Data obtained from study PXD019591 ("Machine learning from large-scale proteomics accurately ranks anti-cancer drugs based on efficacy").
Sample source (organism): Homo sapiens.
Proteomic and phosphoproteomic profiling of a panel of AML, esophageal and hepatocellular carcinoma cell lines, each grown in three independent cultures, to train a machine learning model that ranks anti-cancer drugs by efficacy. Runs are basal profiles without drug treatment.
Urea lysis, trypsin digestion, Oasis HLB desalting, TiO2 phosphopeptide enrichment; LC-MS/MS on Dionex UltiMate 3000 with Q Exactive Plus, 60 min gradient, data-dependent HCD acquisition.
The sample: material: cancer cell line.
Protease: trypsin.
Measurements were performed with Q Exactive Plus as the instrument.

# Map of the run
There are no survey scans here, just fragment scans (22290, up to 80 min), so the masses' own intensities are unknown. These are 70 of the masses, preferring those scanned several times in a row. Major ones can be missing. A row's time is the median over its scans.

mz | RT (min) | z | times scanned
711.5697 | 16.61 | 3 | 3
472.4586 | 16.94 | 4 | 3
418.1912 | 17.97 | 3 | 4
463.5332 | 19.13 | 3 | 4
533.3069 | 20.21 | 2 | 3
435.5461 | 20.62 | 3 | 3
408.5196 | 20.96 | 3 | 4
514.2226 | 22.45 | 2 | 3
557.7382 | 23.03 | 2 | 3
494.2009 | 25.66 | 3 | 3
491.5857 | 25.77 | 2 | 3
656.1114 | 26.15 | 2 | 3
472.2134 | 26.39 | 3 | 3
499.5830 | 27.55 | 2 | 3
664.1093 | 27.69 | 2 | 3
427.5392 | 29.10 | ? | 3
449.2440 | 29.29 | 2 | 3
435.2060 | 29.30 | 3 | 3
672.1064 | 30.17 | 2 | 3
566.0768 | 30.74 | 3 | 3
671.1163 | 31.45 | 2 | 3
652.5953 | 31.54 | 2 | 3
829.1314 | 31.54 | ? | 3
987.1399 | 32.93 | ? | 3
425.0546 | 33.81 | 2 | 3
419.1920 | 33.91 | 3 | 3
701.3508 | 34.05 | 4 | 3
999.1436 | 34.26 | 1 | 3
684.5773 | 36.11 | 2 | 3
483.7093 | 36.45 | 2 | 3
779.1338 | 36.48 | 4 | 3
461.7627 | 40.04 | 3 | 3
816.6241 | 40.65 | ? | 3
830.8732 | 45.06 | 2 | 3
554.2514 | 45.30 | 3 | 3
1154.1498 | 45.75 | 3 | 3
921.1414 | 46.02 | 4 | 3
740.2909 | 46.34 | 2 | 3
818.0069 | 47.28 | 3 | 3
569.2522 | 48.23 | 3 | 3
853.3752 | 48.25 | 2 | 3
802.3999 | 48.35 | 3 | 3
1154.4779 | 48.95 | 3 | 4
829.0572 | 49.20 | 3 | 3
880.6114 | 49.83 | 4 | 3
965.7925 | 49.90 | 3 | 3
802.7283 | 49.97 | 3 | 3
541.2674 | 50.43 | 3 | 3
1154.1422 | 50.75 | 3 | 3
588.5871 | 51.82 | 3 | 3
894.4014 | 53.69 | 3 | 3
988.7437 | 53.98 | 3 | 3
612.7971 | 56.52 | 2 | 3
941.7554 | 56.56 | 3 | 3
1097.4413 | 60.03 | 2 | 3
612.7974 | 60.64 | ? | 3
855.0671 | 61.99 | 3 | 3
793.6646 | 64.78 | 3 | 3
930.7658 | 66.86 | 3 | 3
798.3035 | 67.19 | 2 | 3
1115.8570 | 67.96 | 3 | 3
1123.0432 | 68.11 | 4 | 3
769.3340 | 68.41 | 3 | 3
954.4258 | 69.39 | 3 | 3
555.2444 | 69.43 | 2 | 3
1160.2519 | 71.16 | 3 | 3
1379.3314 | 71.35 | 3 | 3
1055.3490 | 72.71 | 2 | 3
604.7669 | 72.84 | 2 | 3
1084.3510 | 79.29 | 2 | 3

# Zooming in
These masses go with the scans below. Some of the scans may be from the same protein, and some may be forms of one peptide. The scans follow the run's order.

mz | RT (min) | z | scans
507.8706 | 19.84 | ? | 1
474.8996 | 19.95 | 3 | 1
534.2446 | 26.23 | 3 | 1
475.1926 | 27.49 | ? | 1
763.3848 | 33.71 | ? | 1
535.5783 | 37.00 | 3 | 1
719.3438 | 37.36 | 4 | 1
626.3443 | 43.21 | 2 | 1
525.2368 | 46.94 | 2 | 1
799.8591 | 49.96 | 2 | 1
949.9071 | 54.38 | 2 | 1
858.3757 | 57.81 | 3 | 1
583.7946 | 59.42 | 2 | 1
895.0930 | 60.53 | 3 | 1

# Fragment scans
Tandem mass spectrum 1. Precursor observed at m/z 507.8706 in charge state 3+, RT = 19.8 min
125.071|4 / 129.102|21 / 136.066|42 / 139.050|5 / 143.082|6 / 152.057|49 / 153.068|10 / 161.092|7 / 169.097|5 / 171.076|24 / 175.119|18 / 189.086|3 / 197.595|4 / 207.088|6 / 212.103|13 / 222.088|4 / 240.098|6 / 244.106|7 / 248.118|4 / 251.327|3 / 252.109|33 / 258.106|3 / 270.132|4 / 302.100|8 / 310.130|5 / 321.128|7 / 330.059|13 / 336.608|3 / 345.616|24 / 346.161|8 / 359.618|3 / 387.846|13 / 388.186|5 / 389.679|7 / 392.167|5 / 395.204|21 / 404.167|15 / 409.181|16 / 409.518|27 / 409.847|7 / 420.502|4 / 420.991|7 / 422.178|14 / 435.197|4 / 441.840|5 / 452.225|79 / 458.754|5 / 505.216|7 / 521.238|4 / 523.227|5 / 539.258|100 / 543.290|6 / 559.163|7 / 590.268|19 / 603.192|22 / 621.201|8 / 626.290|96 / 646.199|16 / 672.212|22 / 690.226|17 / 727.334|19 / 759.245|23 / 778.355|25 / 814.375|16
First choice: HNS(ph)TTSSTSSGGYR [85%] / HNST(ph)TSSTSSGGYR [10%]
Localization is not certain.
Fragment annotation under the best match: 539.258: y5, 626.290: y6, 452.225: y4, 252.109: b2, 171.076: internal-TS-H2O, 345.616: b6-H2O²⁺, 603.192: b5-H2O, 395.204: y3, 727.334: y7, 175.119: y1, 690.226: b6-H2O, 814.375: y8, 422.178: b4-H3PO4, 621.201: b5, 302.100: b5-H2O²⁺, 161.092: internal-TS-CO, 321.128: b3-H3PO4, 523.227: b5-H3PO4, 270.132: y5²⁺, 435.197: y4-NH3, 189.086: internal-TS

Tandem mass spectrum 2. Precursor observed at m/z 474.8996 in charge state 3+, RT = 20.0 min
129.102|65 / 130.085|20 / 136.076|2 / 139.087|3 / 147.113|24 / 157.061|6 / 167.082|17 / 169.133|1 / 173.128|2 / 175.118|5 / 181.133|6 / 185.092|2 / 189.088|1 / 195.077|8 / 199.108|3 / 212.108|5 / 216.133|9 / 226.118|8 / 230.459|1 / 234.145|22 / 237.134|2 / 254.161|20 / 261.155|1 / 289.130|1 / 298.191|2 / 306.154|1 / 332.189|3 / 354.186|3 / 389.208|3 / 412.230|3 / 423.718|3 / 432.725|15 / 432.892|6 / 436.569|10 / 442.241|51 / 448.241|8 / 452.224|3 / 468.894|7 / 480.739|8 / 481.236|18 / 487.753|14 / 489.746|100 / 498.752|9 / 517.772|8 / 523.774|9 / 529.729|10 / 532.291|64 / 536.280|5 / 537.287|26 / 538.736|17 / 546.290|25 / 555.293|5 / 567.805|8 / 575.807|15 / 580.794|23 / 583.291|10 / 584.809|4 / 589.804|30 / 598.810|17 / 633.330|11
First choice: RPS(ph)RPSNSNISK [70%] / RPSRPS(ph)NSNISK [25%]
Localization is not certain.
Fragment annotation under the best match: 489.746: b9-H3PO4²⁺, 129.102: y1-H2O, 442.241: p-H3PO4³⁺, 589.804: b11-H3PO4²⁺, 546.290: b10-H3PO4²⁺, 147.113: y1, 234.145: y2, 130.085: y1-NH3, 254.161: b2, 538.736: b9²⁺, 167.082: internal-PS-H2O, 432.725: b8-H3PO4²⁺, 529.729: b9-H2O²⁺, 216.133: y2-H2O, 468.894: p-H2O³⁺, 536.280: y10-H3PO4²⁺, 584.809: y11-H3PO4²⁺, 389.208: b7-H3PO4²⁺, 332.189: b6-H3PO4²⁺, 423.718: y8²⁺, 237.134: b2-NH3, 185.092: internal-PS, 289.130: b4²⁺

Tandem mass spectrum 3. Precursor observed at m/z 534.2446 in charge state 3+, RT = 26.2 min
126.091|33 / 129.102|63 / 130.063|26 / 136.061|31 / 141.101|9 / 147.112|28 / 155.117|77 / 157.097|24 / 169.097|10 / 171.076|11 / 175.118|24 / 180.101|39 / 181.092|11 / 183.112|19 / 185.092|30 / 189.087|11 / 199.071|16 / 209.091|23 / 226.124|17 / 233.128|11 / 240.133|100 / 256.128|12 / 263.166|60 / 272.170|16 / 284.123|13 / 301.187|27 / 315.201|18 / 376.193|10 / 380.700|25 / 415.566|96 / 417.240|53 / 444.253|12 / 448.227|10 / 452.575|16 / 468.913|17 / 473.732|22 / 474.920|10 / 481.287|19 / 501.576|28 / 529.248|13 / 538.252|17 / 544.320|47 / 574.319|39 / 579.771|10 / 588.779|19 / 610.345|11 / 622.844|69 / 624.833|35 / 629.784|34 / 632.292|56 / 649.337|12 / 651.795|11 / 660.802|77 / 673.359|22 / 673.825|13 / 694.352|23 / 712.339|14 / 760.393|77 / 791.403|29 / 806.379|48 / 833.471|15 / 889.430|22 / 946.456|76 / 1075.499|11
First choice: M(ox)IT(ph)RGWEGWGRR [45%]
Fragment annotation: 760.393: y6, 946.456: y7, 574.319: y4, 501.576: p-H3PO4³⁺, 380.700: y6²⁺, 175.118: y1, 473.732: y7²⁺, 233.128: a2

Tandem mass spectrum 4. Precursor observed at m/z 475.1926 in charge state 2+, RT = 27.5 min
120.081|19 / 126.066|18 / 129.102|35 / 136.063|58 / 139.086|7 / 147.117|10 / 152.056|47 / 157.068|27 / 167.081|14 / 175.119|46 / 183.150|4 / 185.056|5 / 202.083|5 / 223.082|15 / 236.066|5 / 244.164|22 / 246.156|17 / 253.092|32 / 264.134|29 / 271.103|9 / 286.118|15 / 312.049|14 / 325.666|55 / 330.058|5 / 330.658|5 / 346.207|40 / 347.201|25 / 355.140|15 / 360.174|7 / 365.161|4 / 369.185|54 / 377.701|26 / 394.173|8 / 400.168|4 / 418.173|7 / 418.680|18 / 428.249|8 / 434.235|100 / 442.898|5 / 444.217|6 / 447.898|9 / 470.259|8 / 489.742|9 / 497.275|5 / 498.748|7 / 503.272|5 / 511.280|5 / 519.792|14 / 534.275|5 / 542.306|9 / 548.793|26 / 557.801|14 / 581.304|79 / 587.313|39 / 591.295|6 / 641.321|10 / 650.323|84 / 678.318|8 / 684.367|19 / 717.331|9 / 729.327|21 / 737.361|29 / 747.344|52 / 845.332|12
First choice: NSS(ph)FSTAR [99%]
Fragment annotation: 434.235: y4, 650.323: y6-H3PO4, 581.304: y5, 325.666: y6-H3PO4²⁺, 369.185: y7-H3PO4²⁺, 175.119: y1, 737.361: y7-H3PO4, 347.201: y3, 120.081: imm F, 246.156: y2, 271.103: b3-H3PO4, 418.173: y7²⁺, 185.056: b2-NH3, 202.083: b2

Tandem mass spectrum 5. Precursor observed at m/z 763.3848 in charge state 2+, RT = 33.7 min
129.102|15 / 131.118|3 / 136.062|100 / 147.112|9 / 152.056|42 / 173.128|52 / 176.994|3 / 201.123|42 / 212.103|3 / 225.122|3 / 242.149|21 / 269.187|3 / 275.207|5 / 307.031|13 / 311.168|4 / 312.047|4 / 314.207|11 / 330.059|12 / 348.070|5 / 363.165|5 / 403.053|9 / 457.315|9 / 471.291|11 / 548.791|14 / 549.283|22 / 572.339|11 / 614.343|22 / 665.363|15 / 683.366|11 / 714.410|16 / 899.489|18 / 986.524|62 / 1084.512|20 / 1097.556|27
First choice: SIIQSAQQDS(ph)IKK [99%]
Fragment annotation: 986.524: y9-H3PO4, 173.128: a2, 201.123: b2, 614.343: y11-H3PO4²⁺, 242.149: internal-IQ, 899.489: y8-H3PO4, 129.102: y1-H2O, 314.207: b3, 572.339: y5-H3PO4, 147.112: y1, 457.315: y4-H3PO4, 275.207: y2

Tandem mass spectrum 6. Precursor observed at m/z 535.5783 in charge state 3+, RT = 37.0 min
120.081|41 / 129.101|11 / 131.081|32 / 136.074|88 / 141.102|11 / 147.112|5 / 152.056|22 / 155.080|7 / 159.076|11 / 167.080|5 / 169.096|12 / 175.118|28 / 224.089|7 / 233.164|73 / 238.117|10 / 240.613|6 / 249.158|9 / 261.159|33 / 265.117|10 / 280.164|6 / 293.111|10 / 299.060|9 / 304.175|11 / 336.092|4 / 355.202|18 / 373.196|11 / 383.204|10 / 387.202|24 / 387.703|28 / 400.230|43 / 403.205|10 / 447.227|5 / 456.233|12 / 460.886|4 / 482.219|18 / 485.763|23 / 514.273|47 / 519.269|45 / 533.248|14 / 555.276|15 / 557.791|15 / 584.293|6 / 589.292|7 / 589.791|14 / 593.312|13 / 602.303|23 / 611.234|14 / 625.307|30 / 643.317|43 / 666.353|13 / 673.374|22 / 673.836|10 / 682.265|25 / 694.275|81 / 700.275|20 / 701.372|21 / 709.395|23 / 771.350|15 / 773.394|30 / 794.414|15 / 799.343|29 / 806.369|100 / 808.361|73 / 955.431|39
First choice: RFS(ph)GTAVYENPQR [95%]
Fragment annotation: 806.369: y6, 136.074: imm Y, 514.273: y4, 400.230: y3, 643.317: y5, 120.081: imm F, 625.307: y5-H2O, 799.343: b7, 175.118: y1, 682.265: b6-H2O, 602.303: b6-H3PO4, 701.372: b7-H3PO4, 700.275: b6, 771.350: a7, 611.234: b5-H2O, 304.175: b2, 373.196: b3-H3PO4, 383.204: y3-NH3

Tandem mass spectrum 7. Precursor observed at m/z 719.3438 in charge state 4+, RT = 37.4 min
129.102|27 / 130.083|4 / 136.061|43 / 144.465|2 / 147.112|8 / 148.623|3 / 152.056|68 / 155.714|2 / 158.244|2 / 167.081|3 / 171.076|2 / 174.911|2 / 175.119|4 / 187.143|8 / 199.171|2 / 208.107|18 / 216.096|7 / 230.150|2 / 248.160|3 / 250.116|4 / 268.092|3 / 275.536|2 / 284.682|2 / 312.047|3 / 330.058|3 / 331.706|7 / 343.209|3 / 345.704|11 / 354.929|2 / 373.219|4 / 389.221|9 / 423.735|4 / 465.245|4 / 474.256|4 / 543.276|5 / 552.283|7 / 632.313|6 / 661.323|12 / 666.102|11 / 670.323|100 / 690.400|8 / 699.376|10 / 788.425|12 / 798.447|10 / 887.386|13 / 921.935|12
First choice: SVRPIHSS(ph)TSS(ph)PTISIHEVGHTGVTK [35%] / SVRPIHSST(ph)SS(ph)PTISIHEVGHTGVTK [15%] / SVRPIHSS(ph)TS(ph)SPTISIHEVGHTGVTK [10%] / SVRPIHS(ph)STSS(ph)PTISIHEVGHTGVTK [10%]
Localization is not certain.
Fragment annotation under the best match: 129.102: y1-H2O, 788.425: y15²⁺, 345.704: b6²⁺, 699.376: y7, 798.447: y8, 389.221: b7²⁺, 690.400: b6, 147.112: y1, 423.735: b8-H3PO4²⁺, 474.256: b9-H3PO4²⁺, 343.209: b3, 248.160: y2, 230.150: y2-H2O

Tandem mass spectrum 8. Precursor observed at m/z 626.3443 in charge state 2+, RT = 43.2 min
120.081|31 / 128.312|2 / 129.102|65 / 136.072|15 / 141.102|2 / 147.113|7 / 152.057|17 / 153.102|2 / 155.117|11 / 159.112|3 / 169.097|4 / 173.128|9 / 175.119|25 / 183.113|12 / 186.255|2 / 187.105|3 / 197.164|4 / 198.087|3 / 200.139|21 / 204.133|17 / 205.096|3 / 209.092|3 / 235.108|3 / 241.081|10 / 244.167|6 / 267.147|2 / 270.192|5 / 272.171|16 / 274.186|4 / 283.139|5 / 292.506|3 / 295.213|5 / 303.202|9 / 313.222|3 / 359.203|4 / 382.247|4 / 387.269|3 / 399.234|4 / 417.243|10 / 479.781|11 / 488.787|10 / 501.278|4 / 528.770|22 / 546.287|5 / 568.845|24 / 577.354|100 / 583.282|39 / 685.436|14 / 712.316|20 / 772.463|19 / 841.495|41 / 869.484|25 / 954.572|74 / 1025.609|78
First choice: KAIS(ph)SANLLVR [95%]
Fragment annotation: 577.354: p-H3PO4²⁺, 1025.609: y10-H3PO4, 954.572: y9-H3PO4, 841.495: y8-H3PO4, 175.119: y1, 200.139: b2, 772.463: y7, 685.436: y6, 183.113: b2-NH3, 295.213: b3-H2O, 274.186: y2, 382.247: b4-H3PO4, 387.269: y3, 313.222: b3

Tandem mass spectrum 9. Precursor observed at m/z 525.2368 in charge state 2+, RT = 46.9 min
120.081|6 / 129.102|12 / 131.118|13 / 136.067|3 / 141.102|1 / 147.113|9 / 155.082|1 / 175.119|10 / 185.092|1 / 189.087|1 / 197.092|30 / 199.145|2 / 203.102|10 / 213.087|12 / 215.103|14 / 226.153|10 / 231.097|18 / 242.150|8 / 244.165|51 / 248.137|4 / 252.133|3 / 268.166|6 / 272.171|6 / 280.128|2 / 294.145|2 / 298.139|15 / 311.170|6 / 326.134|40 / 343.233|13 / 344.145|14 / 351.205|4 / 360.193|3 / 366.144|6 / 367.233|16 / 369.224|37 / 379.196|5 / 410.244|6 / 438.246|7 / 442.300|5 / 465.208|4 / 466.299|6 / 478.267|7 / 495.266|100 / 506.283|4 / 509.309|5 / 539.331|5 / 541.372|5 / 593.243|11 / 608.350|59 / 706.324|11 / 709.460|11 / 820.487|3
First choice: (ac)-ATEIGS(ph)PPR [99%]
Fragment annotation: 495.266: y5-H3PO4, 608.350: y6-H3PO4, 326.134: b3-H2O, 369.224: y3, 197.092: b2-H2O, 231.097: internal-TE, 344.145: b3, 215.103: b2, 213.087: internal-TE-H2O, 593.243: y5, 706.324: y6, 175.119: y1, 203.102: internal-TE-CO, 438.246: y4-H3PO4, 272.171: y2, 248.137: y5-H3PO4²⁺

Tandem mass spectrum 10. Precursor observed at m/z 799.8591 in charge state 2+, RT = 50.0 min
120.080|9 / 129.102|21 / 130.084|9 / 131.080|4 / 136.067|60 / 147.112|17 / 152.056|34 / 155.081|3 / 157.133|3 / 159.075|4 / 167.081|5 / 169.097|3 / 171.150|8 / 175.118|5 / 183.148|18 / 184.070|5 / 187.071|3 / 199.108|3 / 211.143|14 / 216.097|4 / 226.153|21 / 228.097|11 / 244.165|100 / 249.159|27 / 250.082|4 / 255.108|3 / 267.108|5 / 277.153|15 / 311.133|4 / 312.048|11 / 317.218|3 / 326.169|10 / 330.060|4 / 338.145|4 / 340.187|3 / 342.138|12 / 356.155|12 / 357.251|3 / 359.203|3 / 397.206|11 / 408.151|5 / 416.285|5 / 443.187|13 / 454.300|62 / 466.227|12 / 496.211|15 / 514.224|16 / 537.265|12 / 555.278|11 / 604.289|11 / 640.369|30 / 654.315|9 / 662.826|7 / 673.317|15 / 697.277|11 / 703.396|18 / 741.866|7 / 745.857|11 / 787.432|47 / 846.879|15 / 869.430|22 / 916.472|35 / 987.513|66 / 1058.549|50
First choice: SAS(ph)NTAAEFGEPLPK [70%] / S(ph)ASNTAAEFGEPLPK [15%] / SASNT(ph)AAEFGEPLPK [10%]
Localization is not certain.
Fragment annotation under the best match: 244.165: y2, 987.513: y9, 454.300: y4, 1058.549: y10, 787.432: y7, 916.472: y8, 640.369: y6, 129.102: y1-H2O, 226.153: y2-H2O, 183.148: internal-PL-CO, 147.112: y1, 514.224: b6-H3PO4, 211.143: internal-PL, 443.187: b5-H3PO4, 342.138: b4-H3PO4, 228.097: b3-H3PO4, 397.206: internal-GEPL, 130.084: y1-NH3, 120.080: imm F, 131.080: a2, 159.075: b2, 216.097: internal-NT, 357.251: y3, 187.071: internal-GE, 340.187: internal-EPL

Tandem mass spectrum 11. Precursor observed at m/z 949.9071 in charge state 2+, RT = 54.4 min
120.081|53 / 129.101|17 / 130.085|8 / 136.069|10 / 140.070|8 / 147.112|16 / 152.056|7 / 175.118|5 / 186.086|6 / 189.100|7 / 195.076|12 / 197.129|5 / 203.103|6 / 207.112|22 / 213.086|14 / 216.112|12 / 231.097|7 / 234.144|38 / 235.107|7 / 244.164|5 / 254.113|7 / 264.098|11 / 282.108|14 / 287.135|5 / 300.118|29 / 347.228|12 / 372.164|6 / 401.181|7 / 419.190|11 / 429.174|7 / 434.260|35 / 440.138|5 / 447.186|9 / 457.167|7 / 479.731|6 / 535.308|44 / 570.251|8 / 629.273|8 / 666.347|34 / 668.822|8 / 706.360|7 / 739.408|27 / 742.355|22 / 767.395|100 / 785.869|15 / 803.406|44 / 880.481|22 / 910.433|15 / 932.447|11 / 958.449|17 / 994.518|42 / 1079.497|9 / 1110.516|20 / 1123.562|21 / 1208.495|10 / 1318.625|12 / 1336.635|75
First choice: ETSFGS(ph)SENITMTSLSK [90%] / ETSFGSS(ph)ENITMTSLSK [10%]
Localization is not certain.
Fragment annotation under the best match: 767.395: y7, 1336.635: y13-H3PO4, 120.081: imm F, 535.308: y5, 994.518: y9, 234.144: y2, 434.260: y4, 666.347: y6, 300.118: b3-H2O, 207.112: internal-SF-CO, 880.481: y8, 742.355: y14-H3PO4²⁺, 1123.562: y10, 129.101: y1-H2O, 147.112: y1, 785.869: y15-H3PO4²⁺, 213.086: b2-H2O, 347.228: y3, 447.186: b4-H2O, 668.822: y13-H3PO4²⁺, 130.085: y1-NH3, 231.097: b2, 235.107: internal-SF, 203.103: a2

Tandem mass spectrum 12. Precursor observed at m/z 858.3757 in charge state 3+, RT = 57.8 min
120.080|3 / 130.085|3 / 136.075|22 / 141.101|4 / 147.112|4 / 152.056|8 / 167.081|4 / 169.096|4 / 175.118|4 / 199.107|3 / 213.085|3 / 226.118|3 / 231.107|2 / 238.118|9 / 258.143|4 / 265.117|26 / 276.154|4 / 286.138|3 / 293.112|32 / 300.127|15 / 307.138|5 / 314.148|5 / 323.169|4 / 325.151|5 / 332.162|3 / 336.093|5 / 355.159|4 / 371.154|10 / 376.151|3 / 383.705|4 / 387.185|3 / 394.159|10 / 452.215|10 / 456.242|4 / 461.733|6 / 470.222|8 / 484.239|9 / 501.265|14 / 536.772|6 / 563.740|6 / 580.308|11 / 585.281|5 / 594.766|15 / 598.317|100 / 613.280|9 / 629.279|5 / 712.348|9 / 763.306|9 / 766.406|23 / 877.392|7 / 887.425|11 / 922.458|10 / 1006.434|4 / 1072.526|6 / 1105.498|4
First choice: YETPSDAIEVIS(ph)PASS(ph)PAPPQEK [80%] / YETPSDAIEVIS(ph)PAS(ph)SPAPPQEK [15%]
Localization is not certain.
Fragment annotation under the best match: 598.317: y5, 293.112: b2, 265.117: a2, 766.406: y7, 136.075: imm Y, 594.766: y11²⁺, 501.265: y4, 580.308: y5-H2O, 394.159: b3, 922.458: y9-H3PO4, 452.215: internal-PPQE, 371.154: internal-PSDA, 613.280: internal-PSDAIE, 484.239: y4-NH3, 877.392: b8, 461.733: y9-H3PO4²⁺, 629.279: y12-H3PO4²⁺, 336.093: internal-S(ph)PA, 141.101: internal-PA-CO, 1006.434: b9, 169.096: internal-PA, 383.705: y7²⁺, 1105.498: b10, 147.112: y1, 276.154: y2, 355.159: internal-PQE, 258.143: y2-H2O, 323.169: internal-PPQ, 226.118: internal-PQ, 387.185: y3-NH3, 376.151: b3-H2O, 286.138: internal-TPS, 199.107: internal-TP, 130.085: y1-NH3

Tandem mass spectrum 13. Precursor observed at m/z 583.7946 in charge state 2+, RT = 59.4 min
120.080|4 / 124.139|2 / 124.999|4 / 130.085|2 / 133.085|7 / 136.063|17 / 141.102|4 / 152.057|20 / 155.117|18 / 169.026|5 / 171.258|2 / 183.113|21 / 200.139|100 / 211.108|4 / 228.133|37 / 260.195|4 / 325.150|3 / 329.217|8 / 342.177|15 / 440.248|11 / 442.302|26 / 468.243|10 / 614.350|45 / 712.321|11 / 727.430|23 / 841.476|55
First choice: NINIGDIS(ph)IK [99%]
Fragment annotation: 200.139: a2, 841.476: y8-H3PO4, 614.350: y6-H3PO4, 228.133: b2, 442.302: y4-H3PO4, 727.430: y7-H3PO4, 342.177: b3, 712.321: y6, 329.217: y3-H3PO4, 211.108: b2-NH3, 260.195: y2, 325.150: b3-NH3, 130.085: y1-NH3

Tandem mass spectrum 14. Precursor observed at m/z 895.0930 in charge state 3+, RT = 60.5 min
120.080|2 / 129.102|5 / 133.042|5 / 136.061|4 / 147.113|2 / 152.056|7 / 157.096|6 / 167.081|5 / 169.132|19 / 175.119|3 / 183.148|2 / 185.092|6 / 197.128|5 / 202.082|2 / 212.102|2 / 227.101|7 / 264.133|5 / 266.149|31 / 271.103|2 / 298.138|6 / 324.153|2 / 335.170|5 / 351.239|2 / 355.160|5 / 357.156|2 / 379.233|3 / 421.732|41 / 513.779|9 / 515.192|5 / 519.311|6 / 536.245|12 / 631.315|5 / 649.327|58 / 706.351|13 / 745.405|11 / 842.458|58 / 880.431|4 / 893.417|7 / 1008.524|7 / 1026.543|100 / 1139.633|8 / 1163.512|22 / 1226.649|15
First choice: SNS(ph)PPALGPEAC(cam)PVSLPSPPEASTLK [90%] / S(ph)NSPPALGPEAC(cam)PVSLPSPPEASTLK [5%]
Localization is not certain.
Fragment annotation under the best match: 1026.543: y10, 842.458: y8, 649.327: b7-H3PO4, 421.732: y8²⁺, 266.149: internal-PPA, 1163.512: b12-H3PO4, 169.132: internal-PV-CO, 1226.649: y12, 706.351: b8-H3PO4, 536.245: b6-H3PO4, 745.405: y7, 513.779: y10²⁺, 1139.633: y11, 1008.524: y10-H2O, 227.101: internal-PE, 519.311: y5, 185.092: internal-PS, 298.138: internal-PEA, 157.096: internal-PS-CO, 133.042: imm C(cam), 355.160: internal-GPEA, 167.081: internal-PS-H2O, 129.102: y1-H2O, 197.128: internal-PV, 379.233: internal-PPAL, 324.153: internal-PPE, 357.156: internal-C(cam)PV, 271.103: b3-H3PO4, 147.113: y1, 202.082: b2

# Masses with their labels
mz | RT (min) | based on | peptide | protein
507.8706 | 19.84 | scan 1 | HNS(ph)TTSSTSSGGYR (site uncertain) | ABI1
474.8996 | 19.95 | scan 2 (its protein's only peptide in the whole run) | RPS(ph)RPSNSNISK (site uncertain) | DHX57 (rests on one peptide)
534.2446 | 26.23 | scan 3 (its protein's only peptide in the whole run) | M(ox)IT(ph)RGWEGWGRR (only a guess) | PRO2289, if the peptide is right (rests on one peptide)
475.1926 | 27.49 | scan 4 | NSS(ph)FSTAR | SH3PXD2A
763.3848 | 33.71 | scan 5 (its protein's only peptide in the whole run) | SIIQSAQQDS(ph)IKK | GCN1 (rests on one peptide)
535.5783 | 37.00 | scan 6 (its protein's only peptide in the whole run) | RFS(ph)GTAVYENPQR | ZNF518A (rests on one peptide)
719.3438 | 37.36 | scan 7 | SVRPIHSS(ph)TSS(ph)PTISIHEVGHTGVTK (only a guess) | PHKA2, if the peptide is right
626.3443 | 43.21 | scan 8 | KAIS(ph)SANLLVR | EML3
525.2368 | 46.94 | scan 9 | (ac)-ATEIGS(ph)PPR | WDR33
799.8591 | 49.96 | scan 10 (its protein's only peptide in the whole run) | SAS(ph)NTAAEFGEPLPK (site uncertain) | ZNF217 (rests on one peptide)
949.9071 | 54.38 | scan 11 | ETSFGS(ph)SENITMTSLSK (site uncertain) | SYNRG
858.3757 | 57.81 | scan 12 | YETPSDAIEVIS(ph)PASS(ph)PAPPQEK (site uncertain) | NCOR1
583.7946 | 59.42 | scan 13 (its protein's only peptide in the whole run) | NINIGDIS(ph)IK | AP3S1 (rests on one peptide)
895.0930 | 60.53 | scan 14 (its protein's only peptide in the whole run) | SNS(ph)PPALGPEAC(cam)PVSLPSPPEASTLK (site uncertain) | SHARPIN (rests on one peptide)